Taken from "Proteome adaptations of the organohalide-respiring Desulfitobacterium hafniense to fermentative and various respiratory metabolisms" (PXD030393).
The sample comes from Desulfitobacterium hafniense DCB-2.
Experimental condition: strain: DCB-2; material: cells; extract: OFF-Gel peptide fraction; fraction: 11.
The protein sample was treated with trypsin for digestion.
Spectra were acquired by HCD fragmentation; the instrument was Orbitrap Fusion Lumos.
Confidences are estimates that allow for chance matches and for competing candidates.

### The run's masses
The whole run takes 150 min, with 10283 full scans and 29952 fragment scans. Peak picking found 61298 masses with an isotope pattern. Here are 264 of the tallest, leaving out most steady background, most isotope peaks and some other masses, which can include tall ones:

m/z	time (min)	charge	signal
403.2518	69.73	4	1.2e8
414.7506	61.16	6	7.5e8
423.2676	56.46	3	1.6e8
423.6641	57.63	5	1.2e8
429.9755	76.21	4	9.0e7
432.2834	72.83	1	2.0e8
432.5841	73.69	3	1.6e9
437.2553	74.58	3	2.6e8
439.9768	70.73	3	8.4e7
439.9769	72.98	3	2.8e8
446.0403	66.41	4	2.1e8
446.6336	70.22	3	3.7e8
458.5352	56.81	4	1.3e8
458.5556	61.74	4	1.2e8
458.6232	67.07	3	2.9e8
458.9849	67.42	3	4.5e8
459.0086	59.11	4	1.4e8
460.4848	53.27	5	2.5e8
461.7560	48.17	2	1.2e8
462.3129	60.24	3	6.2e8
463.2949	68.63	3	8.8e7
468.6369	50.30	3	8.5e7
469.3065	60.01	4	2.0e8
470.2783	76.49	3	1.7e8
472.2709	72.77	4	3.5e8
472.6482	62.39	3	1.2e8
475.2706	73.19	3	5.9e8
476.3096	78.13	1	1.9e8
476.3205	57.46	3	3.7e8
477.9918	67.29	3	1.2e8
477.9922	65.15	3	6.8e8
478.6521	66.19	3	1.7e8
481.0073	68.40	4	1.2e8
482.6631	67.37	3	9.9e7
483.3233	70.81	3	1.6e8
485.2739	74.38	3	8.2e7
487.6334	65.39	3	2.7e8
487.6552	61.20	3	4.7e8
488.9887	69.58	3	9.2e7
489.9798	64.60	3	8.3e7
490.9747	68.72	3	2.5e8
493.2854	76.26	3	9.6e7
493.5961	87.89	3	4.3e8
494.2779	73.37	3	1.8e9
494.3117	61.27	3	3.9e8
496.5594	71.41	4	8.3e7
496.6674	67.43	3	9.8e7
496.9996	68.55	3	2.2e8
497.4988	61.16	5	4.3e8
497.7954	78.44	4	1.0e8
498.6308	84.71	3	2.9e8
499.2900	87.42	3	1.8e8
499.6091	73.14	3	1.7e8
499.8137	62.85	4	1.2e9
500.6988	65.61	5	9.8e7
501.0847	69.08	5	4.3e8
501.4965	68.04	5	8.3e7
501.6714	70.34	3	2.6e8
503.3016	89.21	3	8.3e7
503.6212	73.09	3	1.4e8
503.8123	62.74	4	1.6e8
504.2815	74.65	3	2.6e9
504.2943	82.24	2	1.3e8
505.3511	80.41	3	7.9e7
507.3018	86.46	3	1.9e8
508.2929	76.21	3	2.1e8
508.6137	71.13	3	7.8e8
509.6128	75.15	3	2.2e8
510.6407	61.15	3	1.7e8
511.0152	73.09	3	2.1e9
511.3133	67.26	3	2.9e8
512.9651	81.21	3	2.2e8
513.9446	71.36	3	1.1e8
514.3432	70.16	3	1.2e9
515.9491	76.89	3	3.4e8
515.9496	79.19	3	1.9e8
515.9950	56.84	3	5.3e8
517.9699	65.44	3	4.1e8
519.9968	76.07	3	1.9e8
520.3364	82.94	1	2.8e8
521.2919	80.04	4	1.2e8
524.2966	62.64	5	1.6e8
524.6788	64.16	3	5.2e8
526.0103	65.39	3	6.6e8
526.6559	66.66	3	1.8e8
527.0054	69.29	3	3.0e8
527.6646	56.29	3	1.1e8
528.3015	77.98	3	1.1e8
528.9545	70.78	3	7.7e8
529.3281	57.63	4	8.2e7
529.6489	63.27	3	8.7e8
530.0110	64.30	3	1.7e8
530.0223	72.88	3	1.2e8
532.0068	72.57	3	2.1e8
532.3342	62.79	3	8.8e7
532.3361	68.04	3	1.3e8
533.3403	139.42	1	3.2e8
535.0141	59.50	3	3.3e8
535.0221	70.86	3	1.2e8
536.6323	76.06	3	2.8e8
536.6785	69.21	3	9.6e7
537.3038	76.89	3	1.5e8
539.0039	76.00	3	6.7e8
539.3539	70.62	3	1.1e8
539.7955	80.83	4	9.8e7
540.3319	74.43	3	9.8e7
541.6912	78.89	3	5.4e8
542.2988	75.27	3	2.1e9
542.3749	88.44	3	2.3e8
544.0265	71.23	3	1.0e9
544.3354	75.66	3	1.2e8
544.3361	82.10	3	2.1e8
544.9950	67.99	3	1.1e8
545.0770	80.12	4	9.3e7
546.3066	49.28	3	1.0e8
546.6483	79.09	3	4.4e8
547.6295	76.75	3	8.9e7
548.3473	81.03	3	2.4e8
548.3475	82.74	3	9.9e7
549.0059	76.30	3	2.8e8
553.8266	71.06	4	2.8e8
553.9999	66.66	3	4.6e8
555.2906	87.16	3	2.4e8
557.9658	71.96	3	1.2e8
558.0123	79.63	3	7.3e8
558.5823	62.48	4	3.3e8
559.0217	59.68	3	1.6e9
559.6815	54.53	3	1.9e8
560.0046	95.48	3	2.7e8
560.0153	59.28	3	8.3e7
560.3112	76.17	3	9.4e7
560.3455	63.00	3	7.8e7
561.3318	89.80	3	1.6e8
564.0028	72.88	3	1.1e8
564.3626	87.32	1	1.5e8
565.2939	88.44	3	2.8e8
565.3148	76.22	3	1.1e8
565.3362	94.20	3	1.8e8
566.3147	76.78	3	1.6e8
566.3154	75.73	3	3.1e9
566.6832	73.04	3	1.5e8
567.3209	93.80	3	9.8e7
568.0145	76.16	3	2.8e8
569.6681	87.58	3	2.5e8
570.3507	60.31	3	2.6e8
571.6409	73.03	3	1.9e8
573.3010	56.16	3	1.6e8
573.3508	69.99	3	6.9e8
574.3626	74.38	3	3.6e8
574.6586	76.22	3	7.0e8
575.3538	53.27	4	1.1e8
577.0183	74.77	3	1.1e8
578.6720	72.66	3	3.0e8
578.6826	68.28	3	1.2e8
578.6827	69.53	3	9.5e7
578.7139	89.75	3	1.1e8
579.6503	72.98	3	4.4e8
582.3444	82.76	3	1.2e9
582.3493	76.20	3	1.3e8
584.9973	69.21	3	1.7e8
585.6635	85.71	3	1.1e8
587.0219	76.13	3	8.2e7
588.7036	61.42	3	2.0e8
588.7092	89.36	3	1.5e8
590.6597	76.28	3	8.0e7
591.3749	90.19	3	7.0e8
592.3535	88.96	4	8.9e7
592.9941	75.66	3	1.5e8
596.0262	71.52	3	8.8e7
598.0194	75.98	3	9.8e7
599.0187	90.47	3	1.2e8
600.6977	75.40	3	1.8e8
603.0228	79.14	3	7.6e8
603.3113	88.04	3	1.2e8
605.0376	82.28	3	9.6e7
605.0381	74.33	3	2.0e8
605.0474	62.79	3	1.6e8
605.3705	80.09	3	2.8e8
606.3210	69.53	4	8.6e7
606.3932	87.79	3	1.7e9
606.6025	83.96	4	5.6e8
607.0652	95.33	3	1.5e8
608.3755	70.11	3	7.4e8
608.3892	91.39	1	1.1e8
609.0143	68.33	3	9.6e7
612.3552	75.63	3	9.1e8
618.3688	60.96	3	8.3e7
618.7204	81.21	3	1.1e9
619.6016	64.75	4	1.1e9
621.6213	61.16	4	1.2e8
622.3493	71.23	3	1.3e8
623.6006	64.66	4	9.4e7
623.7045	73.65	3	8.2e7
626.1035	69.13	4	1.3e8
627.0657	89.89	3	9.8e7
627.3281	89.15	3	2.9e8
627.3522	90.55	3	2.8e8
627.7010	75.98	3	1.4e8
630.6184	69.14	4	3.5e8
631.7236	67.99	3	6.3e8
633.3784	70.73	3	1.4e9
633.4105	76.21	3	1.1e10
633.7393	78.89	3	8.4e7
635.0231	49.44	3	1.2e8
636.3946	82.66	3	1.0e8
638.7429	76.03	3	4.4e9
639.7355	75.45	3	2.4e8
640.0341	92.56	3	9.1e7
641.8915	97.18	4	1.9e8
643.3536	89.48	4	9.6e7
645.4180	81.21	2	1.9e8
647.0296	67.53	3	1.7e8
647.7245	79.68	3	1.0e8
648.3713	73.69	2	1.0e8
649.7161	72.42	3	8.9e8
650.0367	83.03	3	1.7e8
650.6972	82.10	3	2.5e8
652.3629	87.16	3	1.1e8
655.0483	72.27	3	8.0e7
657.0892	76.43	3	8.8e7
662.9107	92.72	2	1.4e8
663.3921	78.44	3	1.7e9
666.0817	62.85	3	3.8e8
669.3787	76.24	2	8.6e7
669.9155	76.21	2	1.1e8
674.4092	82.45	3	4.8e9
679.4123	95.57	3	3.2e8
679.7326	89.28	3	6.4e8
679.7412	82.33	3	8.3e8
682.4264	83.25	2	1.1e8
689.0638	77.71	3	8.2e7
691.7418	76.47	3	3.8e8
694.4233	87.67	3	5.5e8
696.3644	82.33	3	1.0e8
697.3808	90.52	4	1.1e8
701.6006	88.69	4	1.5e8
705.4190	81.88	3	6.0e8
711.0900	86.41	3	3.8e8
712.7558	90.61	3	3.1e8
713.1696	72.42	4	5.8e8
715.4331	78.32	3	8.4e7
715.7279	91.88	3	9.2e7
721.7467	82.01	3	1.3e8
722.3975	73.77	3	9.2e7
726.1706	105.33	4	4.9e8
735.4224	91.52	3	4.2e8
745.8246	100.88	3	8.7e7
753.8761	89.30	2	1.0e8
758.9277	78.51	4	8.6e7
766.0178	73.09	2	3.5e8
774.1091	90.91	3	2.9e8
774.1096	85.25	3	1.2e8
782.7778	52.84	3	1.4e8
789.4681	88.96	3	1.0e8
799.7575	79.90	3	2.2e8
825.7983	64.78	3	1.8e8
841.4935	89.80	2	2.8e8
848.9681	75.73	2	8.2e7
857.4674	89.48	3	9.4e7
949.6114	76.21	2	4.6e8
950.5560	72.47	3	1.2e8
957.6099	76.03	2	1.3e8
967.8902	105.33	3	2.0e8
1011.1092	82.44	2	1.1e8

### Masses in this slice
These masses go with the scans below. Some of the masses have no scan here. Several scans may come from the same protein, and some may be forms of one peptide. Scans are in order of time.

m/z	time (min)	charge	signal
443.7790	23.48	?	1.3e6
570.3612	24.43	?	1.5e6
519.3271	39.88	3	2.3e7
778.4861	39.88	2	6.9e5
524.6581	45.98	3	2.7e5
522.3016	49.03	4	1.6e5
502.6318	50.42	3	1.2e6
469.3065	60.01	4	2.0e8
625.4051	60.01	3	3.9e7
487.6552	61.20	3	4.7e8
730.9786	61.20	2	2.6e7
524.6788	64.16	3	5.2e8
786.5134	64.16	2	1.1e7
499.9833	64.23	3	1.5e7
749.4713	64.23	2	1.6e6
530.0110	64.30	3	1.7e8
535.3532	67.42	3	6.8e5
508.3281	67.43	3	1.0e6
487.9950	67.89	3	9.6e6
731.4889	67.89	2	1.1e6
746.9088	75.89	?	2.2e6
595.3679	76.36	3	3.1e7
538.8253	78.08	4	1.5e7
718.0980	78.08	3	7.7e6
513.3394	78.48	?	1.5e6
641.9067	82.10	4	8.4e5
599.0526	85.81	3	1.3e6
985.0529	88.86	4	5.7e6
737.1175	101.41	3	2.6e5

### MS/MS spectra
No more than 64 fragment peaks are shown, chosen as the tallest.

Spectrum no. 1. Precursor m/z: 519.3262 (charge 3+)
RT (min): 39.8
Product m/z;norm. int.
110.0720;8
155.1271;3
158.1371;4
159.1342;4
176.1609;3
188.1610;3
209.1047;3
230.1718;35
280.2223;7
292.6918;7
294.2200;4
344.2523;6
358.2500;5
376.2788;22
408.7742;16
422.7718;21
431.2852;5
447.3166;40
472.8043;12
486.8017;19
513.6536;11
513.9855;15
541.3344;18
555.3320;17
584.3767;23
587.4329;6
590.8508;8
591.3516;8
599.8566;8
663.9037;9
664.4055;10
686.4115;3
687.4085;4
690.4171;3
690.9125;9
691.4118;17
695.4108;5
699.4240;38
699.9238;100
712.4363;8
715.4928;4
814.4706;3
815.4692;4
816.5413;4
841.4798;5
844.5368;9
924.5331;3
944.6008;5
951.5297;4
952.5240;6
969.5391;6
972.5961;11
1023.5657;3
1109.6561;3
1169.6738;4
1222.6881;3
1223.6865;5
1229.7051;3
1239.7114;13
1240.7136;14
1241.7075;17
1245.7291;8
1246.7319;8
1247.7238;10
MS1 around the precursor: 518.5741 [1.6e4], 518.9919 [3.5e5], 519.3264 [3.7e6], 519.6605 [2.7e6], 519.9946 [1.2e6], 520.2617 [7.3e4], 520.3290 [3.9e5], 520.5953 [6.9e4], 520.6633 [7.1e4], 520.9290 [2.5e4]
Fragment assignments: y1 +K[TMT6plex] at 376.2788 | y2 +A at 447.3166 | y3 +H at 584.3767 | y3^2+ at 292.6918 | y4 +Q at 712.4363 | y5 +E at 841.4798 | y6 +Q at 969.5391 | b1 +[TMT6plex]-K[TMT6plex] at 587.4329 | b1^2+ at 294.2200 | b2 +Q at 715.4928 | b2^2+ at 358.2500 | b3 +E at 844.5368 | b3^2+ at 422.7718 | b4 +Q at 972.5961 | b4^2+ at 486.8017 | b5 +H at 1109.6561 | b5^2+ at 555.3320 | b6^2+ +A at 590.8508 | y4-17 at 695.4108 | y6-18 at 951.5297 | a3 at 816.5413 | a4 at 944.6008 | precursor-17^3+ at 513.6536 | imm(H) at 110.0720 | tag ion at 230.1718 | precursor-17^3+ M+1 at 513.9855 | b6^2+ M+1 at 591.3516
Proposed sequence: [TMT6plex]-K[TMT6plex]QEQHAK[TMT6plex] (99%)
Source protein: Trigger factor 1 (tig1, Q24SJ8)

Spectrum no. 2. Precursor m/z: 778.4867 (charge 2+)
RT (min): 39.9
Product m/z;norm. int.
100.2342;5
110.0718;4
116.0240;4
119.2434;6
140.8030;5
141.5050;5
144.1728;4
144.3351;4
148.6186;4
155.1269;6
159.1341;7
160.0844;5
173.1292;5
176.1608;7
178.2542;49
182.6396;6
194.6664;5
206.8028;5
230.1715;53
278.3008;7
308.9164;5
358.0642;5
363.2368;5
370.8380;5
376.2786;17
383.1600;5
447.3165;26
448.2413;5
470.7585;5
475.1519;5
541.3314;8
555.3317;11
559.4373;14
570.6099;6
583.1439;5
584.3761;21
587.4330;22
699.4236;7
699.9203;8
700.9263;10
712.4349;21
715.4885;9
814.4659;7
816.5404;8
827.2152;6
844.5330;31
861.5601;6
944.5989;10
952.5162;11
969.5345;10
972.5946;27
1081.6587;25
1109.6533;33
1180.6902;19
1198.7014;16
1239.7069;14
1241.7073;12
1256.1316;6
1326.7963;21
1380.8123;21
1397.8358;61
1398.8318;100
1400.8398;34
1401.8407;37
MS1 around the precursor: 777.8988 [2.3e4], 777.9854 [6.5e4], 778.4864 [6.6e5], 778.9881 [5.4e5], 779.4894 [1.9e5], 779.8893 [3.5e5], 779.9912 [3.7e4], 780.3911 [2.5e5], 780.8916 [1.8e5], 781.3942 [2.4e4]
The same neutral mass as scan 1, at another charge and at about the same time. Shared peaks include scan 1's b4, b5, b5^2+, y1, y2, y3, y4 and y6.
Fragment assignments: y1 +K[TMT6plex] at 376.2786 | y2 +A at 447.3165 | y3 +H at 584.3761 | y4 +Q at 712.4349 | y6 +QE at 969.5345 | b1 +[TMT6plex]-K[TMT6plex] at 587.4330 | b2 +Q at 715.4885 | b3 +E at 844.5330 | b4 +Q at 972.5946 | b5 +H at 1109.6533 | b5^2+ at 555.3317 | b6 +A at 1180.6902 | y6-17 at 952.5162 | a1 at 559.4373 | a3 at 816.5404 | a4 at 944.5989 | a5 at 1081.6587 | imm(H) at 110.0718 | tag ion at 230.1715
Proposed sequence: [TMT6plex]-K[TMT6plex]QEQHAK[TMT6plex] (99%)
Source protein: Trigger factor 1 (tig1, Q24SJ8)

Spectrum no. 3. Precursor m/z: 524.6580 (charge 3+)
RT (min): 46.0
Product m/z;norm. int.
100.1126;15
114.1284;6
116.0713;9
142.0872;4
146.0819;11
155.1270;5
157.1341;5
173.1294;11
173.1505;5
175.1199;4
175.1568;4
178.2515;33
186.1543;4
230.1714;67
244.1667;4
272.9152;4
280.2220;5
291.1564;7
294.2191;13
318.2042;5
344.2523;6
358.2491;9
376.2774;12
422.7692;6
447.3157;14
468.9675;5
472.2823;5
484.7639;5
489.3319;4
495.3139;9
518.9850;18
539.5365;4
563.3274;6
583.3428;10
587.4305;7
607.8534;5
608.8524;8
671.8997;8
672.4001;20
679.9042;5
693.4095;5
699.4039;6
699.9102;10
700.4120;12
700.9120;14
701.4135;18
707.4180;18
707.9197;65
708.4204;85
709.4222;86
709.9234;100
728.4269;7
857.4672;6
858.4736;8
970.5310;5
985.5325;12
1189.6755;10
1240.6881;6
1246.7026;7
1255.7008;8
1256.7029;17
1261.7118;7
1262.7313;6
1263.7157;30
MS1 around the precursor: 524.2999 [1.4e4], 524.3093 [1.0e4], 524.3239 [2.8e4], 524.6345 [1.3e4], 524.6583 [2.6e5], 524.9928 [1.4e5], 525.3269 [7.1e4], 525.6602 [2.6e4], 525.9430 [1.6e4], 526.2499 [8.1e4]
Fragment assignments: y1 +K[TMT6plex] at 376.2774 | y2 +A at 447.3157 | y4 +QH[Oxidation] at 728.4269 | y5 +E at 857.4672 | y6 +Q at 985.5325 | b1 +[TMT6plex]-K[TMT6plex] at 587.4305 | b1^2+ at 294.2191 | b2^2+ +Q at 358.2491 | b3^2+ +E at 422.7692 | b5^2+ +QH[Oxidation] at 563.3274 | y3-17 at 583.3428 | precursor-17^3+ at 518.9850 | tag ion at 230.1714
Proposed sequence: [TMT6plex]-K[TMT6plex]QEQH[Oxidation]AK[TMT6plex] (40%)
Source protein: Trigger factor 1 (tig1, Q24SJ8), if the peptide is right

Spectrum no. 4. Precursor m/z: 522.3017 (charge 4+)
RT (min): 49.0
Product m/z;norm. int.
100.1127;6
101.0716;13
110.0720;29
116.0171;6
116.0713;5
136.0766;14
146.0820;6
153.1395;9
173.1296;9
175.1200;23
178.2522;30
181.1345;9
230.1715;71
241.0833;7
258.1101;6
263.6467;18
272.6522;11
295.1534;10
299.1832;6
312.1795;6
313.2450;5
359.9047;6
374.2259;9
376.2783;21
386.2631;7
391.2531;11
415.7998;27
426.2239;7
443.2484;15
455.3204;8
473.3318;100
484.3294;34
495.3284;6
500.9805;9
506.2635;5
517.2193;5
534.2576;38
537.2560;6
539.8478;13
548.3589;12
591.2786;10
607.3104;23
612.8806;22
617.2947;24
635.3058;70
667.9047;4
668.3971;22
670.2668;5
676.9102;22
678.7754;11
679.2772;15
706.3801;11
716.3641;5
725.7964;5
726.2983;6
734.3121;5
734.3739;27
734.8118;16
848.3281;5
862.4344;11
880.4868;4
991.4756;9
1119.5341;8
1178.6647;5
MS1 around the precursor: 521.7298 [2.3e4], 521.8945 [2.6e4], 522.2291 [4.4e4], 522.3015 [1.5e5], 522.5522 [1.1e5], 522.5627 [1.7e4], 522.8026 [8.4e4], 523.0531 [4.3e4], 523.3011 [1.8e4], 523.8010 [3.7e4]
Fragment assignments: y1 +K[TMT6plex] at 376.2783 | y2 +P at 473.3318 | y3^2+ +K[TMT6plex] at 415.7998 | y4^2+ +H at 484.3294 | y5^2+ +Q at 548.3589 | y6^2+ +E at 612.8806 | y7^2+ +Q at 676.9102 | b2 +[TMT6plex]-GS at 374.2259 | b3 +C[Carbamidomethyl] at 534.2576 | b4 +T at 635.3058 | b5 +V at 734.3739 | b6 +Q at 862.4344 | b7 +E at 991.4756 | b8 +Q at 1119.5341 | y2-18 at 455.3204 | y5-17^2+ at 539.8478 | y7-18^2+ at 667.9047 | y7-17^2+ at 668.3971 | b4-18 at 617.2947 | b5-18 at 716.3641 | a3 at 506.2635 | a4 at 607.3104 | a5 at 706.3801 | internal QE at 258.1101 | internal HK[TMT6plex] at 495.3284 | imm(Q) at 101.0716 | imm(H) at 110.0720 | tag ion at 230.1715
Proposed sequence: [TMT6plex]-GSC[Carbamidomethyl]TVQEQHK[TMT6plex]PK[TMT6plex] (99%)
Source protein: Glycosyltransferase 2-like domain-containing protein (Dhaf_0542, B8FUW3)

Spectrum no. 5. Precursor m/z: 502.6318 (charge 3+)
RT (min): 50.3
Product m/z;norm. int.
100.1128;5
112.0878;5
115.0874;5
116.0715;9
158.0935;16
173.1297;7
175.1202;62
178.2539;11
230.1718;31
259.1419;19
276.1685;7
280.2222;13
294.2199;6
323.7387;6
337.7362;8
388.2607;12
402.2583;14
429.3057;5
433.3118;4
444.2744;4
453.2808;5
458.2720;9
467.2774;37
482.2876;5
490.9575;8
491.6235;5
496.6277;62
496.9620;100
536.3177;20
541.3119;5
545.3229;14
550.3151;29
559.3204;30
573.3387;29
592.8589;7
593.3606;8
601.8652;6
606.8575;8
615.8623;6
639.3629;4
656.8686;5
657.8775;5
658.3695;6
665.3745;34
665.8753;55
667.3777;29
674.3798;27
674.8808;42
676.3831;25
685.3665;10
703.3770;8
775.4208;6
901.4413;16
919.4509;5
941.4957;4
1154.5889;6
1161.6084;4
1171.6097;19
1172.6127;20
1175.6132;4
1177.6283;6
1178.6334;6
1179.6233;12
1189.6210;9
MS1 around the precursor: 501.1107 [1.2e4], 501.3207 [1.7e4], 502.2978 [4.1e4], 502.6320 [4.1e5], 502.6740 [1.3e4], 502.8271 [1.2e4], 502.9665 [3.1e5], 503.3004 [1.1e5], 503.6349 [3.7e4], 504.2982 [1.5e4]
Fragment assignments: nothing assigned
Proposed sequence: no reliable match

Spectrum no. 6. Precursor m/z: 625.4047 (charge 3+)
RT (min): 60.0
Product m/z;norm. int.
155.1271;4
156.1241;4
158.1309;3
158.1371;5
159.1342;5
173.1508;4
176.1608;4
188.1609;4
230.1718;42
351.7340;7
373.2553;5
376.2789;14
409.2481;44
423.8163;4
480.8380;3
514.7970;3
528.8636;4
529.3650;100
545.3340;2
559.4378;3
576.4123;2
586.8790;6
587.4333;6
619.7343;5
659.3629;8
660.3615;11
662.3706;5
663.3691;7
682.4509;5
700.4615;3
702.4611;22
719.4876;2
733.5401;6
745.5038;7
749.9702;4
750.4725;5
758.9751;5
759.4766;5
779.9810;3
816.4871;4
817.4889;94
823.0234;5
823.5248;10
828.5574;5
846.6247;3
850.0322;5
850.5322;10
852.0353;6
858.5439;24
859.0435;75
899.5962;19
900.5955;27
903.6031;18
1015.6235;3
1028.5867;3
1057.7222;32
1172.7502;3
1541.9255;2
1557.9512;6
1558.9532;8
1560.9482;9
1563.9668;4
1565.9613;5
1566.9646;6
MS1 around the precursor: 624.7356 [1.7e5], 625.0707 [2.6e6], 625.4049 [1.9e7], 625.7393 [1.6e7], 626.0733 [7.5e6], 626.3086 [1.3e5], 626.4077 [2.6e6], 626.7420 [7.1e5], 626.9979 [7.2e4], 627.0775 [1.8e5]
Fragment assignments: y1 +K[TMT6plex] at 376.2789 | y2 +K[TMT6plex] at 733.5401 | y3 +L at 846.6247 | y3^2+ at 423.8163 | y4^2+ +N at 480.8380 | y5 +P at 1057.7222 | y5^2+ at 529.3650 | y6 +D at 1172.7502 | y6^2+ at 586.8790 | b1 +[TMT6plex]-K[TMT6plex] at 587.4333 | b2 +D at 702.4611 | b2^2+ at 351.7340 | b3 +D at 817.4889 | b3^2+ at 409.2481 | b5 +PN at 1028.5867 | b5^2+ at 514.7970 | b7^2+ +LK[TMT6plex] at 749.9702 | a1 at 559.4378 | precursor-17^3+ at 619.7343 | internal PNLK[TMT6plex] at 682.4509 | tag ion at 230.1718 | b7^2+ M+1 at 750.4725
Proposed sequence: [TMT6plex]-K[TMT6plex]DDPNLK[TMT6plex]K[TMT6plex] (99%)
Source protein: Lipoprotein (Dhaf_1485, B8FP12)

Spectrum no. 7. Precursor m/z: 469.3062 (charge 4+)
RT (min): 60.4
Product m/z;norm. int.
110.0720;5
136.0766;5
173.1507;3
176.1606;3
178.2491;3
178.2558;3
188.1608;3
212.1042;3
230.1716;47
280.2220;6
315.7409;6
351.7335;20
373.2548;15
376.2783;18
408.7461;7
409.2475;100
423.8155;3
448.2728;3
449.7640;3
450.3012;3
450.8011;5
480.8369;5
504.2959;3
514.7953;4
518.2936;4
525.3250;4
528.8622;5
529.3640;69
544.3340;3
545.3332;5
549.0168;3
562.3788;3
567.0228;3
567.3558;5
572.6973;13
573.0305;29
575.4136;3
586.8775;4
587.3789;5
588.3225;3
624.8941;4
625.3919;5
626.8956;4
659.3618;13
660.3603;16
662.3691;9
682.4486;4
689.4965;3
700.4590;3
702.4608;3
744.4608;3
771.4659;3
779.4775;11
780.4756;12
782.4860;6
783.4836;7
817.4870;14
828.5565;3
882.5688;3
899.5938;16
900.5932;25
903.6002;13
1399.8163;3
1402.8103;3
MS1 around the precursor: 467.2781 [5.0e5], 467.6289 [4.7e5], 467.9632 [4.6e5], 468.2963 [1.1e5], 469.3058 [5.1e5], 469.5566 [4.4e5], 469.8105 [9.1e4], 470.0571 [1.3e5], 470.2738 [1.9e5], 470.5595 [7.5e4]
The same neutral mass as scan 6, at another charge and at about the same time. The peaks in common include that scan's b3, b3^2+, b5^2+, y1, y3^2+, y4^2+, y5^2+ and y6^2+.
Fragment assignments: y1 +K[TMT6plex] at 376.2783 | y3^2+ +LK[TMT6plex] at 423.8155 | y4^2+ +N at 480.8369 | y5^2+ +P at 529.3640 | y6^2+ +D at 586.8775 | b2 +[TMT6plex]-K[TMT6plex]D at 702.4608 | b2^2+ at 351.7335 | b3 +D at 817.4870 | b3^2+ at 409.2475 | b5^2+ +PN at 514.7953 | internal PNLK[TMT6plex] at 682.4486 | tag ion at 230.1716 | y6^2+ M+1 at 587.3789
Proposed sequence: [TMT6plex]-K[TMT6plex]DDPNLK[TMT6plex]K[TMT6plex] (99%)
Source protein: Lipoprotein (Dhaf_1485, B8FP12)

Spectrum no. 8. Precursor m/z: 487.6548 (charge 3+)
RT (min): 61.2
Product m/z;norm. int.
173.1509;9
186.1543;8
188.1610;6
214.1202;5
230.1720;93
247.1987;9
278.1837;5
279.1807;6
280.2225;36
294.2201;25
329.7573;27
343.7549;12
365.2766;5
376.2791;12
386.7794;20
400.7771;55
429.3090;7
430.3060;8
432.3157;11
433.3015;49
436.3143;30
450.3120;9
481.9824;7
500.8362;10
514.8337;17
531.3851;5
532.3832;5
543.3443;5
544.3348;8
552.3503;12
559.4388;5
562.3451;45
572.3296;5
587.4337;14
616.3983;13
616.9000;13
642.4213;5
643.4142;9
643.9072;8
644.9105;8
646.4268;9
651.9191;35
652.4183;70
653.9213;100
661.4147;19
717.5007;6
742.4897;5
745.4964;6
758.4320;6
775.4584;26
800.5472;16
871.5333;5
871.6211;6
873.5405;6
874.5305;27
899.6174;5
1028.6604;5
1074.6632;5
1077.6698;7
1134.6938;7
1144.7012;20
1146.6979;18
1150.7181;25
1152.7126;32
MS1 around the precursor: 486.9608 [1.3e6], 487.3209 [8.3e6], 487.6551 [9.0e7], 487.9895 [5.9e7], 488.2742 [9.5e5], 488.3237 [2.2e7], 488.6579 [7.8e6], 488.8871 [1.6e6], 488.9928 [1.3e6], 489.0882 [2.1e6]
Fragment assignments: y1 +K[TMT6plex] at 376.2791 | y2 +G at 433.3015 | y3 +E at 562.3451 | y4 +V at 661.4147 | y5 +N at 775.4584 | y6 +V at 874.5305 | b1 +[TMT6plex]-K[TMT6plex] at 587.4337 | b1^2+ at 294.2201 | b2^2+ +V at 343.7549 | b3 +N at 800.5472 | b3^2+ at 400.7771 | b4 +V at 899.6174 | b4^2+ at 450.3120 | b5 +E at 1028.6604 | b5^2+ at 514.8337 | b6^2+ +G at 543.3443 | y3-18 at 544.3348 | y5-17 at 758.4320 | a1 at 559.4388 | a4 at 871.6211 | precursor-17^3+ at 481.9824 | tag ion at 230.1720
Proposed sequence: [TMT6plex]-K[TMT6plex]VNVEGK[TMT6plex] (99%)
Source protein: Putative septation protein SpoVG (spoVG, B8FY54)

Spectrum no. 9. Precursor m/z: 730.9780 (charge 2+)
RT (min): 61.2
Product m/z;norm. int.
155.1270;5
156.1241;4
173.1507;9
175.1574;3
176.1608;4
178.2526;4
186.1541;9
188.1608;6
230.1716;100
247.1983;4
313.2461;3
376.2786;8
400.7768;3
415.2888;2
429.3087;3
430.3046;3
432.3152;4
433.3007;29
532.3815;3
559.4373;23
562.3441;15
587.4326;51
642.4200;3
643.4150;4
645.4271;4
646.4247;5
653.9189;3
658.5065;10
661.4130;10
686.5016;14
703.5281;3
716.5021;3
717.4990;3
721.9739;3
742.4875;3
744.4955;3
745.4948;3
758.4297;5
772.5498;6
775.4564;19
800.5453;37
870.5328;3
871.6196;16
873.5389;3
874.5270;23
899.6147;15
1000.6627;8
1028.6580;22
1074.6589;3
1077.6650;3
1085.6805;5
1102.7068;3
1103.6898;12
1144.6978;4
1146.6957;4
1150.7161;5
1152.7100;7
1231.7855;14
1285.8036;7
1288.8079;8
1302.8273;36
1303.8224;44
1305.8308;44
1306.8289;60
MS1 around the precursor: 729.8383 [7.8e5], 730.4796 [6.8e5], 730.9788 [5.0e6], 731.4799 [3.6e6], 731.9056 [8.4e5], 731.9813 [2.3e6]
Same neutral mass as scan 8, in a different charge state and at about the same time. Shared peaks include that scan's b4, b5, y1, y2, y3, y4, y5 and y6.
Fragment assignments: y1 +K[TMT6plex] at 376.2786 | y2 +G at 433.3007 | y3 +E at 562.3441 | y4 +V at 661.4130 | y5 +N at 775.4564 | y6 +V at 874.5270 | b1 +[TMT6plex]-K[TMT6plex] at 587.4326 | b2 +V at 686.5016 | b3 +N at 800.5453 | b4 +V at 899.6147 | b5 +E at 1028.6580 | b6 +G at 1085.6805 | y2-18 at 415.2888 | y5-17 at 758.4297 | a1 at 559.4373 | a2 at 658.5065 | a3 at 772.5498 | a4 at 871.6196 | a5 at 1000.6627 | precursor-18^2+ at 721.9739 | tag ion at 230.1716
Proposed sequence: [TMT6plex]-K[TMT6plex]VNVEGK[TMT6plex] (99%)
Source protein: Putative septation protein SpoVG (spoVG, B8FY54)

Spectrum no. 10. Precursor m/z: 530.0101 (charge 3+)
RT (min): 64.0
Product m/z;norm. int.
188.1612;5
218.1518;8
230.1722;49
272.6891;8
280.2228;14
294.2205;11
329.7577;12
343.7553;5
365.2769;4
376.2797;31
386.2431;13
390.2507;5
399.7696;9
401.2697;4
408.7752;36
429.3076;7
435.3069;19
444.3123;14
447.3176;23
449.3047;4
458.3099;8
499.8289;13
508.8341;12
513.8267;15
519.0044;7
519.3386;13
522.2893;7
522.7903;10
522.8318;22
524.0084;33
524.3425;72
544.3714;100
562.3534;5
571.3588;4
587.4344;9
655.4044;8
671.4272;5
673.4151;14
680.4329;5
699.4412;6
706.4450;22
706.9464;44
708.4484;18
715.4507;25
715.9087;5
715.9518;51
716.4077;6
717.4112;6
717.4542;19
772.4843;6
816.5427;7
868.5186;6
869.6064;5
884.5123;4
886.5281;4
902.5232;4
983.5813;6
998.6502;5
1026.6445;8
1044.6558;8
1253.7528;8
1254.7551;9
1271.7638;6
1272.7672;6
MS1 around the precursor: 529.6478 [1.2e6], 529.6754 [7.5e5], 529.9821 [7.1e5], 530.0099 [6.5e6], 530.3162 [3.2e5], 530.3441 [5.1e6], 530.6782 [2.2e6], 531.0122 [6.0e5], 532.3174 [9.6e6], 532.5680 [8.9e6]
Fragment assignments: nothing assigned
Proposed sequence: not identified

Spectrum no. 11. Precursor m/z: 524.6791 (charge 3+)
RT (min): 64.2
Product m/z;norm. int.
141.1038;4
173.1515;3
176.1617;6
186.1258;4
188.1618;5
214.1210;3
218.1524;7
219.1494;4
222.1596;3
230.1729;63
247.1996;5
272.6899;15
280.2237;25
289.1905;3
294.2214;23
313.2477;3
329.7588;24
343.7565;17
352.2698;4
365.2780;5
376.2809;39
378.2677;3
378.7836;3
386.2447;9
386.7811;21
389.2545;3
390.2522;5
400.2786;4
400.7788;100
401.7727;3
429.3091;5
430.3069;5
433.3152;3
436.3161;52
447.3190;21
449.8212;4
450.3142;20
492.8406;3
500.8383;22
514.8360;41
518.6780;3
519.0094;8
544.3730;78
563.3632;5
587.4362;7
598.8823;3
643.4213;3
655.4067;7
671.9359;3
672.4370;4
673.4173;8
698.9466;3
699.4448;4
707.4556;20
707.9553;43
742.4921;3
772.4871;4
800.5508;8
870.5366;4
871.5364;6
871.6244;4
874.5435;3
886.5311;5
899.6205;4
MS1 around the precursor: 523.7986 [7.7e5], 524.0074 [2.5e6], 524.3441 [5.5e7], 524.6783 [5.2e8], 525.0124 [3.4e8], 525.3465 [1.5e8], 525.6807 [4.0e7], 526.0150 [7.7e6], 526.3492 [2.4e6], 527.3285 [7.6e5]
Fragment assignments: y1 +K[TMT6plex] at 376.2809 | y2 +A at 447.3190 | y3 +P at 544.3730 | y3^2+ at 272.6899 | y4 +E at 673.4173 | y5 +V at 772.4871 | y6 +N at 886.5311 | b1 +[TMT6plex]-K[TMT6plex] at 587.4362 | b1^2+ at 294.2214 | b2^2+ +V at 343.7565 | b3 +N at 800.5508 | b3^2+ at 400.7788 | b4 +V at 899.6205 | b4^2+ at 450.3142 | b5^2+ +E at 514.8360 | b6^2+ +P at 563.3632 | b7^2+ +A at 598.8823 | y2-18 at 429.3091 | y4-18 at 655.4067 | a4 at 871.6244 | precursor-18^3+ at 518.6780 | precursor-17^3+ at 519.0094 | internal VN-28 at 186.1258 | internal VN at 214.1210 | tag ion at 230.1729
Proposed sequence: [TMT6plex]-K[TMT6plex]VNVEPAK[TMT6plex] (99%)
Source protein: ATP-dependent RNA helicase CshA (Dhaf_3118, B8G080)

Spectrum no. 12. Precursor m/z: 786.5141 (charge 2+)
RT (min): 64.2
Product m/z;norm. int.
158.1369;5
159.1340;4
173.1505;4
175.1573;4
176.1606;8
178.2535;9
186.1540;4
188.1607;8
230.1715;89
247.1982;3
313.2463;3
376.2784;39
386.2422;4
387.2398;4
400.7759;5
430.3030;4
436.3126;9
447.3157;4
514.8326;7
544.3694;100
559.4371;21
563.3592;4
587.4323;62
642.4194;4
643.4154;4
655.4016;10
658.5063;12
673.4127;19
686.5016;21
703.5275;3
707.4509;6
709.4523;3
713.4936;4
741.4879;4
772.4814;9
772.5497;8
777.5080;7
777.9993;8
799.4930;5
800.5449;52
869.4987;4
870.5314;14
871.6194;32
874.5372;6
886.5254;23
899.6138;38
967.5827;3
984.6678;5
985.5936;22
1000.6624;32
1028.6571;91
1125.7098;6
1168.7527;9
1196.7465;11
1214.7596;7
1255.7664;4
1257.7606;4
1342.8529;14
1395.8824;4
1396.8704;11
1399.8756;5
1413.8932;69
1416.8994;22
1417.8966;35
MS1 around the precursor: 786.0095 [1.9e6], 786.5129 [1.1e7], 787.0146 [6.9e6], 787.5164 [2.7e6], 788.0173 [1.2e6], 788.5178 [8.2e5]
The same neutral mass as scan 11, at another charge and at about the same time. Shared peaks include scan 11's b5^2+, b6^2+, y1, y2, y3, y4, y5 and y6.
Fragment assignments: y1 +K[TMT6plex] at 376.2784 | y2 +A at 447.3157 | y3 +P at 544.3694 | y4 +E at 673.4127 | y5 +V at 772.4814 | y6 +N at 886.5254 | y7 +V at 985.5936 | b1 +[TMT6plex]-K[TMT6plex] at 587.4323 | b2 +V at 686.5016 | b3 +N at 800.5449 | b4 +V at 899.6138 | b5 +E at 1028.6571 | b5^2+ at 514.8326 | b6 +P at 1125.7098 | b6^2+ at 563.3592 | b7 +A at 1196.7465 | y4-18 at 655.4016 | y6-17 at 869.4987 | y7-18 at 967.5827 | a1 at 559.4371 | a2 at 658.5063 | a3 at 772.5497 | a4 at 871.6194 | a5 at 1000.6624 | a7 at 1168.7527 | precursor-18^2+ at 777.5080 | precursor-17^2+ at 777.9993 | tag ion at 230.1715
Proposed sequence: [TMT6plex]-K[TMT6plex]VNVEPAK[TMT6plex] (99%)
Source protein: ATP-dependent RNA helicase CshA (Dhaf_3118, B8G080)

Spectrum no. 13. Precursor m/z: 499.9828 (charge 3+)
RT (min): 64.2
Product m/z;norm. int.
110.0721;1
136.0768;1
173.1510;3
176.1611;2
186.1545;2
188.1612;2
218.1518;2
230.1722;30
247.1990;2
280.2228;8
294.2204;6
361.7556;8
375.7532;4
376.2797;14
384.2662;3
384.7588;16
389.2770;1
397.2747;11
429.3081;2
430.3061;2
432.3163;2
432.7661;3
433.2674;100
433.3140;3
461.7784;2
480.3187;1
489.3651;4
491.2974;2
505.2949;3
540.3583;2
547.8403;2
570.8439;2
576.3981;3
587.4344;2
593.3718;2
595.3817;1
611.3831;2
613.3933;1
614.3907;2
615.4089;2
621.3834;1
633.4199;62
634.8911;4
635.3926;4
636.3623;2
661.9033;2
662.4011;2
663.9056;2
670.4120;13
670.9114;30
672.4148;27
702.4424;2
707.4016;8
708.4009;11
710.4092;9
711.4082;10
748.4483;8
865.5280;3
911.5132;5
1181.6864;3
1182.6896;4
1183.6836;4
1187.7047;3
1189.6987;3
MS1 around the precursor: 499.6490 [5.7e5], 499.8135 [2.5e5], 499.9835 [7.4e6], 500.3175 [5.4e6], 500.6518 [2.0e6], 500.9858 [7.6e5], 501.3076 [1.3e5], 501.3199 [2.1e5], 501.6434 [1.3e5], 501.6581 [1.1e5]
Fragment assignments: y1 +K[TMT6plex] at 376.2797 | y2 +L at 489.3651 | y3 +S at 576.3981 | y4 +G at 633.4199 | y5 +N[Deamidated] at 748.4483 | y6 +Y at 911.5132 | b1 +[TMT6plex]-K[TMT6plex] at 587.4344 | b1^2+ at 294.2204 | b2^2+ +Y at 375.7532 | b3 +N[Deamidated] at 865.5280 | b3^2+ at 433.2674 | b4^2+ +G at 461.7784 | b5^2+ +S at 505.2949 | y4-18 at 615.4089 | imm(Y) at 136.0768 | tag ion at 230.1722
Proposed sequence: [TMT6plex]-K[TMT6plex]YN[Deamidated]GSLK[TMT6plex] (99%)
Source protein: D-lactate dehydrogenase (cytochrome) (Dhaf_3228, B8G1J4)

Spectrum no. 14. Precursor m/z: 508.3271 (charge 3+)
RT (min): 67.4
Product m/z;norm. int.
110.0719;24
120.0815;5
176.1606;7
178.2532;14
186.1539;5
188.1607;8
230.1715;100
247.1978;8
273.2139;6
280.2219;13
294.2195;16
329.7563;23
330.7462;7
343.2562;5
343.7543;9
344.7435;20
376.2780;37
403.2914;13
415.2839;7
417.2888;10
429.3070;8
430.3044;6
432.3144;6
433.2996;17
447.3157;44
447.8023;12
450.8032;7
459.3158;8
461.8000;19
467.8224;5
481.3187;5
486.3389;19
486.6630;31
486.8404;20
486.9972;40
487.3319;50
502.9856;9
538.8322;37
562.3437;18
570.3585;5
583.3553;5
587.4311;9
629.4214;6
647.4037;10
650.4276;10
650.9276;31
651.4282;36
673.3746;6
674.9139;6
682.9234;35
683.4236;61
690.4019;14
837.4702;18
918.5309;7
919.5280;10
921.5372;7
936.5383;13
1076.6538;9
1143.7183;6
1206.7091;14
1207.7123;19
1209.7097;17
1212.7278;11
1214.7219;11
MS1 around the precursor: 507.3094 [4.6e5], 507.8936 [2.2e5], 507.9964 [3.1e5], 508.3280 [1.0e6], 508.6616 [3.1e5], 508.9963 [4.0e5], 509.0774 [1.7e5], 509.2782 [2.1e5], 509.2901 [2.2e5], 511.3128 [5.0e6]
Fragment assignments: y1 +K[TMT6plex] at 376.2780 | y2 +A at 447.3157 | y3 +D at 562.3437 | y4 +Q at 690.4019 | y5 +F at 837.4702 | y6 +V at 936.5383 | b1 +[TMT6plex]-K[TMT6plex] at 587.4311 | b1^2+ at 294.2195 | b2^2+ +V at 343.7543 | b3^2+ +F at 417.2888 | b4^2+ +Q at 481.3187 | b5 +D at 1076.6538 | b5^2+ at 538.8322 | y2-18 at 429.3070 | y4-17 at 673.3746 | y6-18 at 918.5309 | imm(F) at 120.0815 | tag ion at 230.1715
Proposed sequence: [TMT6plex]-K[TMT6plex]VFQDAK[TMT6plex] (99%)
Source protein: tRNA(Ile)-lysidine synthase (tilS, B8FZC9)

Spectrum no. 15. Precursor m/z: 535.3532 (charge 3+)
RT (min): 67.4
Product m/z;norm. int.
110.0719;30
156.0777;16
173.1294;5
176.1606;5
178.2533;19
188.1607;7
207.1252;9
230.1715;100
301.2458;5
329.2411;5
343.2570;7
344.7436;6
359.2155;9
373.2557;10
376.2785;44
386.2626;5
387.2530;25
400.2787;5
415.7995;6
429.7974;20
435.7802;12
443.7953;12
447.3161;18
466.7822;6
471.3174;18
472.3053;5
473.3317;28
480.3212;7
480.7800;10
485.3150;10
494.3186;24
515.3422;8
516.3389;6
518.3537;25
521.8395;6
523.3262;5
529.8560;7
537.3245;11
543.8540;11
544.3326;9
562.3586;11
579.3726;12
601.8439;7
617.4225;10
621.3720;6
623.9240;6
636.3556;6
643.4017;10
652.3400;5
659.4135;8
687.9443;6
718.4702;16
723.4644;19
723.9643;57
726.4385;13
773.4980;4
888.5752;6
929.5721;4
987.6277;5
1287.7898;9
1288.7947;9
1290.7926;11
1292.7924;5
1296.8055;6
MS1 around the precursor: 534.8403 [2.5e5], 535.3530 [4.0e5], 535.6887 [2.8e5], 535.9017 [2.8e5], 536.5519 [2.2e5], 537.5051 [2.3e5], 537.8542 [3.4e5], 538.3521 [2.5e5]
Fragment assignments: y1 +K[TMT6plex] at 376.2785 | y2 +A at 447.3161 | y3 +A at 518.3537 | y4 +V at 617.4225 | y5 +T at 718.4702 | y7 +GI at 888.5752 | b1 +[TMT6plex]-E at 359.2155 | b3 +K[TMT6plex]G at 773.4980 | b3^2+ at 387.2530 | b4^2+ +I at 443.7953 | b5 +T at 987.6277 | b5^2+ at 494.3186 | b6^2+ +V at 543.8540 | b7^2+ +A at 579.3726 | b5-18^2+ at 485.3150 | tag ion at 230.1715
Proposed sequence: [TMT6plex]-EK[TMT6plex]GITVAAK[TMT6plex] (99%)
Source protein: Acetyl-CoA carboxylase, biotin carboxyl carrier protein (Dhaf_3508, B8FQ65)

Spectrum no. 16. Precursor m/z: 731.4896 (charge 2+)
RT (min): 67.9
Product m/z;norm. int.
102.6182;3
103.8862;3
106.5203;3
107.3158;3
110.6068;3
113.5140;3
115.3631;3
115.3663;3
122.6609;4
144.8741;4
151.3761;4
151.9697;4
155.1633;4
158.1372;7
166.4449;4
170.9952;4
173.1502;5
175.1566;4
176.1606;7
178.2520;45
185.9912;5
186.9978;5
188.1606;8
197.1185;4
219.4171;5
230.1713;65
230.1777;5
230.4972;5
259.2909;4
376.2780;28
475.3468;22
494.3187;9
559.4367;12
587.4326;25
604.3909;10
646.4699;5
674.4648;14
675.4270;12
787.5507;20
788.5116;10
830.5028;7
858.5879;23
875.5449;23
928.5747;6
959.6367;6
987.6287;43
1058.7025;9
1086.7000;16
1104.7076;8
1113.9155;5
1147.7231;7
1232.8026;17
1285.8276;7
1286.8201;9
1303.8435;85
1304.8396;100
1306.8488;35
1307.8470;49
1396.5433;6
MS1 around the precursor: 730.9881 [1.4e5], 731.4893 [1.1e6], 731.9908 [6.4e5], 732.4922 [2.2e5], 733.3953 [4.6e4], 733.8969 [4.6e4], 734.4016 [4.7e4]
Fragment assignments: y1 +K[TMT6plex] at 376.2780 | y2 +V at 475.3468 | y3 +E at 604.3909 | y4 +A at 675.4270 | y5 +L at 788.5116 | y6 +S at 875.5449 | b1 +[TMT6plex]-K[TMT6plex] at 587.4326 | b2 +S at 674.4648 | b3 +L at 787.5507 | b4 +A at 858.5879 | b5 +E at 987.6287 | b5^2+ at 494.3187 | b6 +V at 1086.7000 | a1 at 559.4367 | a2 at 646.4699 | a5 at 959.6367 | a6 at 1058.7025 | tag ion at 230.1713
Proposed sequence: [TMT6plex]-K[TMT6plex]SLAEVK[TMT6plex] (85%)
Source protein: DegV family protein (Dhaf_2385, B8FTI0)

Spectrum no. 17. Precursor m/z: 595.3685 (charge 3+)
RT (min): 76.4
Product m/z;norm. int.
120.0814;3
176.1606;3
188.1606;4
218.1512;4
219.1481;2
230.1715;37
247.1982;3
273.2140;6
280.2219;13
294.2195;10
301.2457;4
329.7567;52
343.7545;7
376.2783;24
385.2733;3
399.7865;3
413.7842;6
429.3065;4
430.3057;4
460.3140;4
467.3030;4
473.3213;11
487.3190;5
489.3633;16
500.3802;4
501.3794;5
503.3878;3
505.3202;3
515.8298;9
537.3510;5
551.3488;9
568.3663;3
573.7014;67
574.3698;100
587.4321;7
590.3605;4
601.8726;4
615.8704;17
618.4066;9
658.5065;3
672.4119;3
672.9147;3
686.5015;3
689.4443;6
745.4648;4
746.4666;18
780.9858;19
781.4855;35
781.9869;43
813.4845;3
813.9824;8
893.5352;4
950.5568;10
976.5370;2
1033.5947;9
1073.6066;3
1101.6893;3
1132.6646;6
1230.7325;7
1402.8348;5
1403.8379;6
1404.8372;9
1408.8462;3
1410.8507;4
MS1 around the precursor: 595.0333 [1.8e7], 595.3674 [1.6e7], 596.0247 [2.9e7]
Fragment assignments: y1 +K[TMT6plex] at 376.2783 | y2 +I at 489.3633 | y3 +E at 618.4066 | y4 +A at 689.4443 | y5 +G at 746.4666 | y6 +F at 893.5352 | y7 +G at 950.5568 | b1 +[TMT6plex]-K[TMT6plex] at 587.4321 | b1^2+ at 294.2195 | b2 +V at 686.5015 | b2^2+ at 343.7545 | y4-17 at 672.4119 | y8-64 at 1033.5947 | y9-64 at 1132.6646 | b7-64 at 1101.6893 | b8-64 at 1230.7325 | a2 at 658.5065 | precursor-64^3+ at 573.7014 | imm(F) at 120.0814 | tag ion at 230.1715
Proposed sequence: [TMT6plex]-K[TMT6plex]VM[Oxidation]GFGAEIK[TMT6plex] picked at isotope +1 (99%)
Source protein: ATP-dependent Clp protease ATP-binding subunit ClpX (clpX, B8FVI0)

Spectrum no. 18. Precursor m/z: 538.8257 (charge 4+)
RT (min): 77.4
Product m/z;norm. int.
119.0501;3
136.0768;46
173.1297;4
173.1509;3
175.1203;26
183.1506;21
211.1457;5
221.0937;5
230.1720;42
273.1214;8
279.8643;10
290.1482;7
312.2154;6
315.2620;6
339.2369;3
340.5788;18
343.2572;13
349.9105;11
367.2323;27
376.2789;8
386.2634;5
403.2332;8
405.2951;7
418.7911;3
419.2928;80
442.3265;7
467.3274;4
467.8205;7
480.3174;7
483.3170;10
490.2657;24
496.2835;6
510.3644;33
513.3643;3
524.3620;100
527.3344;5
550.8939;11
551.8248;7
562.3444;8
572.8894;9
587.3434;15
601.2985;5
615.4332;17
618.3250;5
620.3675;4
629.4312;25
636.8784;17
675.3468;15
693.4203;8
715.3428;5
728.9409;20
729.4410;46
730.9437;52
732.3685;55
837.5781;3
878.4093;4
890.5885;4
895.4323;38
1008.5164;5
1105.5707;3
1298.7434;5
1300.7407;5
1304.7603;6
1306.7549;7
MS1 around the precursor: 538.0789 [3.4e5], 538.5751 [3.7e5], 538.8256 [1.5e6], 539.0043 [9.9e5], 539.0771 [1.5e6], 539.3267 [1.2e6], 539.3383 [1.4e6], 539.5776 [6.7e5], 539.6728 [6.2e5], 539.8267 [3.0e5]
Fragment assignments: y1 +R at 175.1203 | y2 +D at 290.1482 | y3 +I at 403.2332 | y4 +S at 490.2657 | y5 +Q at 618.3250 | y6 +G at 675.3468 | y7 +G at 732.3685 | y8 +Y at 895.4323 | y9 +I at 1008.5164 | y10 +P at 1105.5707 | b1 +[TMT6plex]-H at 367.2323 | b2 +I at 480.3174 | b3 +K[TMT6plex] at 837.5781 | b3^2+ at 419.2928 | b3^3+ at 279.8643 | b4^2+ +P at 467.8205 | b4^3+ at 312.2154 | b5^2+ +L at 524.3620 | b5^3+ at 349.9105 | b6^2+ +P at 572.8894 | b7^2+ +I at 629.4312 | y2-17 at 273.1214 | y5-17 at 601.2985 | y7-17 at 715.3428 | y8-17 at 878.4093 | a1 at 339.2369 | internal PL-28 at 183.1506 | internal PL at 211.1457 | internal YG at 221.0937 | imm(Y) at 136.0768 | tag ion at 230.1720
Proposed sequence: [TMT6plex]-HIK[TMT6plex]PLPIYGGQSIDR (99%)
Source protein: ATP-dependent RNA helicase CshA (Dhaf_3118, B8G080)

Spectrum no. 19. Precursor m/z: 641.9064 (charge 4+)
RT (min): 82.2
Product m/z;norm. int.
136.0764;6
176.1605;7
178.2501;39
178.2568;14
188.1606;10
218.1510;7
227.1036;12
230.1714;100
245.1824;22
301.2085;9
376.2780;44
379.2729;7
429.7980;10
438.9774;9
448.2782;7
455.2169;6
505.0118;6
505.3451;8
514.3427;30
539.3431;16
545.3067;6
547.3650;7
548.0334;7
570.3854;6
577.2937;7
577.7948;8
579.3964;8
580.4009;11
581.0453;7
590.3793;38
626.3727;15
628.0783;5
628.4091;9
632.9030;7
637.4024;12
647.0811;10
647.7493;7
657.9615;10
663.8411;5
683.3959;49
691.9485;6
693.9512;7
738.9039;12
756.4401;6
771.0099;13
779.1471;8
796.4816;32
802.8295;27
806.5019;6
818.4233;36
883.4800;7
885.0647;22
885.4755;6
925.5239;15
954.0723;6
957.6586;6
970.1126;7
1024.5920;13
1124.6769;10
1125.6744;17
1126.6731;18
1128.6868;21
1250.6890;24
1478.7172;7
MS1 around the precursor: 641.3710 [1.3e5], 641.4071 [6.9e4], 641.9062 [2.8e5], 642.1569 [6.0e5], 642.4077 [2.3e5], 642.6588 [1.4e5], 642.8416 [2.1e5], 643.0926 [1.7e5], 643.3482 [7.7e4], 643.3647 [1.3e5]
Fragment assignments: y1 +K[TMT6plex] at 376.2780 | y2 +Y at 539.3431 | y3 +S at 626.3727 | y4 +G at 683.3959 | y5 +L at 796.4816 | y6 +E at 925.5239 | y7 +V at 1024.5920 | y9 +PE at 1250.6890 | y13^2+ at 954.0723 | b1 +[TMT6plex]-A at 301.2085 | b3^2+ +K[TMT6plex]V at 379.2729 | b4^2+ +T at 429.7980 | b5 +V at 957.6586 | b6^2+ +K[TMT6plex] at 657.9615 | b6^3+ at 438.9774 | b8^2+ +PE at 771.0099 | b8^3+ at 514.3427 | b9^3+ +V at 547.3650 | b10^2+ +E at 885.0647 | b10^3+ at 590.3793 | b11^3+ +L at 628.0783 | b12^2+ +G at 970.1126 | b12^3+ at 647.0811 | precursor-18^4+ at 637.4024 | internal PE at 227.1036 | internal PEVE at 455.2169 | imm(Y) at 136.0764 | tag ion at 230.1714 | b11^3+ M+1 at 628.4091
Proposed sequence: [TMT6plex]-AK[TMT6plex]VTVK[TMT6plex]PEVELGSYK[TMT6plex] (99%)
Source protein: Trigger factor 1 (tig1, Q24SJ8)

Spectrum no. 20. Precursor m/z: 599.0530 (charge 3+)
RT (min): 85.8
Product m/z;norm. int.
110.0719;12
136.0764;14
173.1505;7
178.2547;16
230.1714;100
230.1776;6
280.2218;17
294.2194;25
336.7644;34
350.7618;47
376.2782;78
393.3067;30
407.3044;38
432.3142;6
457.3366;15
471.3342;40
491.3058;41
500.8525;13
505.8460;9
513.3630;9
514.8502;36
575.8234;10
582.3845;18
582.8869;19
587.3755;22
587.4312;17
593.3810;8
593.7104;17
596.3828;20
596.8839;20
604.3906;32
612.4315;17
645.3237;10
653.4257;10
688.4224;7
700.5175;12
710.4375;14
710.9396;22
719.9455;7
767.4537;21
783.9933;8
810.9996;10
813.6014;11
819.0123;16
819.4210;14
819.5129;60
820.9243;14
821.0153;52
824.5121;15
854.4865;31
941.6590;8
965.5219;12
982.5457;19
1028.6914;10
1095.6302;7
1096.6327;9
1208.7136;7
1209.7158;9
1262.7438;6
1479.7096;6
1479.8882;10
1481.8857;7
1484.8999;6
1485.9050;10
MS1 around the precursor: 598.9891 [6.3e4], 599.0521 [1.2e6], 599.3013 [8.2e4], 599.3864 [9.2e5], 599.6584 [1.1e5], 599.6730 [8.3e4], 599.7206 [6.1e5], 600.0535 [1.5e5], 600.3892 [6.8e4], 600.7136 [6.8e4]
Fragment assignments: y1 +K[TMT6plex] at 376.2782 | y2 +D at 491.3058 | y3 +I at 604.3906 | y4 +Y at 767.4537 | y5 +S at 854.4865 | y6 +Q at 982.5457 | y7 +I at 1095.6302 | y8 +L at 1208.7136 | b1 +[TMT6plex]-K[TMT6plex] at 587.4312 | b1^2+ at 294.2194 | b2 +L at 700.5175 | b2^2+ at 350.7618 | b3 +I at 813.6014 | b3^2+ at 407.3044 | b4 +Q at 941.6590 | b4^2+ at 471.3342 | b5 +S at 1028.6914 | b5^2+ at 514.8502 | b6^2+ +Y at 596.3828 | b8^2+ +ID at 710.4375 | y6-17 at 965.5219 | b5-18^2+ at 505.8460 | b6-18^2+ at 587.3755 | precursor-17^3+ at 593.3810 | imm(Y) at 136.0764 | tag ion at 230.1714 | b6^2+ M+1 at 596.8839 | b8^2+ M+1 at 710.9396 | y7 M+1 at 1096.6327 | y8 M+1 at 1209.7158
Proposed sequence: [TMT6plex]-K[TMT6plex]LIQSYIDK[TMT6plex] (99%)
Source protein: Zinc finger SWIM domain protein (Dhaf_2005, B8FRC7)

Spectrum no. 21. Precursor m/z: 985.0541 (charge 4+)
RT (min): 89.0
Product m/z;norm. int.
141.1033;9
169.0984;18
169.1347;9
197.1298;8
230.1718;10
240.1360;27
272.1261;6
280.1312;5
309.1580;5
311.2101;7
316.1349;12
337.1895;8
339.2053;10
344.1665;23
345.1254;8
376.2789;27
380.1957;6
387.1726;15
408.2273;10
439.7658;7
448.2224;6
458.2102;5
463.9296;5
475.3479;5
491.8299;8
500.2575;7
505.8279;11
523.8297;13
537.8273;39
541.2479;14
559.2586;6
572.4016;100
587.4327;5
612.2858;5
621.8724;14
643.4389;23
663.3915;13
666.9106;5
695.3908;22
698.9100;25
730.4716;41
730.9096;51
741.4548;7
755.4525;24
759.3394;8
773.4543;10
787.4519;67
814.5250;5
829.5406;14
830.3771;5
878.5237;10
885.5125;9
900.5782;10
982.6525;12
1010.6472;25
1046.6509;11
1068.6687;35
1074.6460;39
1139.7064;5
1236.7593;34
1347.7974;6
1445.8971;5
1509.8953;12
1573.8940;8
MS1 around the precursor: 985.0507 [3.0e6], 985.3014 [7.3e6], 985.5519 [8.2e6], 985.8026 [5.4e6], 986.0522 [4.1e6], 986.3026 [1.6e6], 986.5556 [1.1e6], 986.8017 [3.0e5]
Fragment assignments: y1 +K[TMT6plex] at 376.2789 | y2 +V at 475.3479 | y3 +P at 572.4016 | y4 +A at 643.4389 | y5 +S at 730.4716 | y6 +V at 829.5406 | y7 +A at 900.5782 | y9 +PA at 1068.6687 | y10 +A at 1139.7064 | y11 +P at 1236.7593 | b1 +[TMT6plex]-K[TMT6plex] at 587.4327 | b9^2+ at 695.3908 | b10^2+ +A at 730.9096 | b11 +L at 1573.8940 | b11^2+ at 787.4519 | b13^2+ +PV at 885.5125 | y12-17 at 1347.7974 | internal PA-28 at 141.1033 | internal PA at 169.0984 | internal PV-28 at 169.1347 | internal PV at 197.1298 | internal APA at 240.1360 | internal AEA at 272.1261 | internal PAPA at 337.1895 | internal PAAV at 339.2053 | internal PVM[Oxidation] at 344.1665 | internal PAPAA at 408.2273 | internal PVM[Oxidation]GG at 458.2102 | internal PVM[Oxidation]GGT at 559.2586 | tag ion at 230.1718
Proposed sequence: [TMT6plex]-K[TMT6plex]GSM[Dioxidation]PVPAMALPVM[Oxidation]GGTAEAAVQPAPAAVSAPVK[TMT6plex] (20%); [TMT6plex]-K[TMT6plex]GSMPVPAM[Dioxidation]ALPVM[Oxidation]GGTAEAAVQPAPAAVSAPVK[TMT6plex] (15%)
The fragments leave the site open.
Source protein: Acetyl-CoA carboxylase, biotin carboxyl carrier protein (Dhaf_3508, B8FQ65), if the peptide is right

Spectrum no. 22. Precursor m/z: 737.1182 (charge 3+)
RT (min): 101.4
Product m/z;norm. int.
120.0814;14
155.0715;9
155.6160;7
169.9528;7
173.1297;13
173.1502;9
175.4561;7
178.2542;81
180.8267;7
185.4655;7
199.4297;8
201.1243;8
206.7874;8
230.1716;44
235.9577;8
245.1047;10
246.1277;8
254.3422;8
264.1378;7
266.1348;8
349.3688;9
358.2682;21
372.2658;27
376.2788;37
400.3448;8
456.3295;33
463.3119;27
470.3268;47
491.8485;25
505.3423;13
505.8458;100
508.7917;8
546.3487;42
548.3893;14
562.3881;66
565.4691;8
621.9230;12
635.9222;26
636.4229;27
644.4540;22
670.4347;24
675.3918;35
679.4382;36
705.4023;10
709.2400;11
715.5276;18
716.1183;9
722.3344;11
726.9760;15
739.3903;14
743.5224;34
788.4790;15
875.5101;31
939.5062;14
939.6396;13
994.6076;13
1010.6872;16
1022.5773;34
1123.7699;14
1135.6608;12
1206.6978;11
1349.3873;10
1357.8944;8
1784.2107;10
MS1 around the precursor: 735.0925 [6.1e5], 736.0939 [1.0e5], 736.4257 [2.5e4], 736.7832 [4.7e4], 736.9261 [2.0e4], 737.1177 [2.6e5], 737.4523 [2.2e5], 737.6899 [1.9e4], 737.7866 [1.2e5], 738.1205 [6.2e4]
Fragment assignments: y1 +K[TMT6plex] at 376.2788 | y2 +S at 463.3119 | y4 +EM[Oxidation] at 739.3903 | y6 +SL at 939.5062 | b2 +[TMT6plex]-GK[TMT6plex] at 644.4540 | b3 +V at 743.5224 | b3^2+ at 372.2658 | b5 +PV at 939.6396 | b5^2+ at 470.3268 | b6 +A at 1010.6872 | b6^2+ at 505.8458 | b7 +L at 1123.7699 | b7^2+ at 562.3881 | b8^2+ +F at 635.9222 | b9^2+ +S at 679.4382 | y1-18 at 358.2682 | y3-64 at 546.3487 | y4-64 at 675.3918 | y5-64 at 788.4790 | y6-64 at 875.5101 | y7-64 at 1022.5773 | y8-64 at 1135.6608 | y9-64 at 1206.6978 | b9-18^2+ at 670.4347 | b10-18^2+ at 726.9760 | a3 at 715.5276 | internal SL-28 at 173.1297 | internal SL at 201.1243 | imm(F) at 120.0814 | tag ion at 230.1716 | b8^2+ M+1 at 636.4229
Proposed sequence: [TMT6plex]-GK[TMT6plex]VPVALFSLEM[Oxidation]SK[TMT6plex] (99%)
Source protein: Replicative DNA helicase (Dhaf_4929, B8G0I7)

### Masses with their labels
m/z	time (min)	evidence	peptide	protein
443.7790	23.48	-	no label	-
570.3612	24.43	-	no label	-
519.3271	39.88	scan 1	[TMT6plex]-K[TMT6plex]QEQHAK[TMT6plex]	tig1
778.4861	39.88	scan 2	[TMT6plex]-K[TMT6plex]QEQHAK[TMT6plex]	tig1
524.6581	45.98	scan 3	[TMT6plex]-K[TMT6plex]QEQH[Oxidation]AK[TMT6plex] (only a guess)	tig1, if the peptide is right
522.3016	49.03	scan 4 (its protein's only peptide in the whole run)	[TMT6plex]-GSC[Carbamidomethyl]TVQEQHK[TMT6plex]PK[TMT6plex]	Glycosyltransferase 2-like domain-containing protein (B8FUW3) (rests on one peptide)
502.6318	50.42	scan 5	no label	-
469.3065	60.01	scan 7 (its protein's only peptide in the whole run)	[TMT6plex]-K[TMT6plex]DDPNLK[TMT6plex]K[TMT6plex]	Lipoprotein (B8FP12) (rests on one peptide)
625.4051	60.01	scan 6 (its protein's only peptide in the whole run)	[TMT6plex]-K[TMT6plex]DDPNLK[TMT6plex]K[TMT6plex]	Lipoprotein (B8FP12) (rests on one peptide)
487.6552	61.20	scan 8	[TMT6plex]-K[TMT6plex]VNVEGK[TMT6plex]	spoVG
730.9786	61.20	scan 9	[TMT6plex]-K[TMT6plex]VNVEGK[TMT6plex]	spoVG
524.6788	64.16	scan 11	[TMT6plex]-K[TMT6plex]VNVEPAK[TMT6plex]	ATP-dependent RNA helicase CshA (B8G080)
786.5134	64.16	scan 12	[TMT6plex]-K[TMT6plex]VNVEPAK[TMT6plex]	ATP-dependent RNA helicase CshA (B8G080)
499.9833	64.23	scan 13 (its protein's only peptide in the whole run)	[TMT6plex]-K[TMT6plex]YN[Deamidated]GSLK[TMT6plex]	D-lactate dehydrogenase (cytochrome) (B8G1J4) (rests on one peptide)
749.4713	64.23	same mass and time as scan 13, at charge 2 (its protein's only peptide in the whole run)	[TMT6plex]-K[TMT6plex]YN[Deamidated]GSLK[TMT6plex]	D-lactate dehydrogenase (cytochrome) (B8G1J4) (rests on one peptide)
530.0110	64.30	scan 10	no label	-
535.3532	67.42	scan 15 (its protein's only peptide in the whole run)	[TMT6plex]-EK[TMT6plex]GITVAAK[TMT6plex]	Acetyl-CoA carboxylase, biotin carboxyl carrier protein (B8FQ65) (rests on one peptide)
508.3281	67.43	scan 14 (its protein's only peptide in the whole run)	[TMT6plex]-K[TMT6plex]VFQDAK[TMT6plex]	tilS (rests on one peptide)
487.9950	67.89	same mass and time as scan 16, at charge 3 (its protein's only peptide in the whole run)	[TMT6plex]-K[TMT6plex]SLAEVK[TMT6plex]	DegV family protein (B8FTI0) (rests on one peptide)
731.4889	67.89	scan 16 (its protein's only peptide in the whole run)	[TMT6plex]-K[TMT6plex]SLAEVK[TMT6plex]	DegV family protein (B8FTI0) (rests on one peptide)
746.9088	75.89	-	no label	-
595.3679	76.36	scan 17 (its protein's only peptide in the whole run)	[TMT6plex]-K[TMT6plex]VM[Oxidation]GFGAEIK[TMT6plex] picked at isotope +1	clpX (rests on one peptide)
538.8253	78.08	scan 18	[TMT6plex]-HIK[TMT6plex]PLPIYGGQSIDR	ATP-dependent RNA helicase CshA (B8G080)
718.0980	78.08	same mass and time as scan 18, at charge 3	[TMT6plex]-HIK[TMT6plex]PLPIYGGQSIDR	ATP-dependent RNA helicase CshA (B8G080)
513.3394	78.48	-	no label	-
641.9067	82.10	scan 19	[TMT6plex]-AK[TMT6plex]VTVK[TMT6plex]PEVELGSYK[TMT6plex]	tig1
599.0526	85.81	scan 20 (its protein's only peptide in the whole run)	[TMT6plex]-K[TMT6plex]LIQSYIDK[TMT6plex]	Zinc finger SWIM domain protein (B8FRC7) (rests on one peptide)
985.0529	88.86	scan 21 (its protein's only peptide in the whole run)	[TMT6plex]-K[TMT6plex]GSM[Dioxidation]PVPAMALPVM[Oxidation]GGTAEAAVQPAPAAVSAPVK[TMT6plex] (only a guess)	Acetyl-CoA carboxylase, biotin carboxyl carrier protein (B8FQ65), if the peptide is right (rests on one peptide)
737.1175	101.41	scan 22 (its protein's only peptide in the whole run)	[TMT6plex]-GK[TMT6plex]VPVALFSLEM[Oxidation]SK[TMT6plex]	Replicative DNA helicase (B8G0I7) (rests on one peptide)

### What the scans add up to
- Scans 1, 2 and 19: 2 peptides of Trigger factor 1 (tig1, Q24SJ8). These scans cover residues 108-122 and 145-151 of its 426 residues. Scan 3 may belong here too.
- Scans 11, 12 and 18: 2 peptides of ATP-dependent RNA helicase CshA (Dhaf_3118, B8G080). These scans cover residues 103-117 and 521-528 of its 530 residues.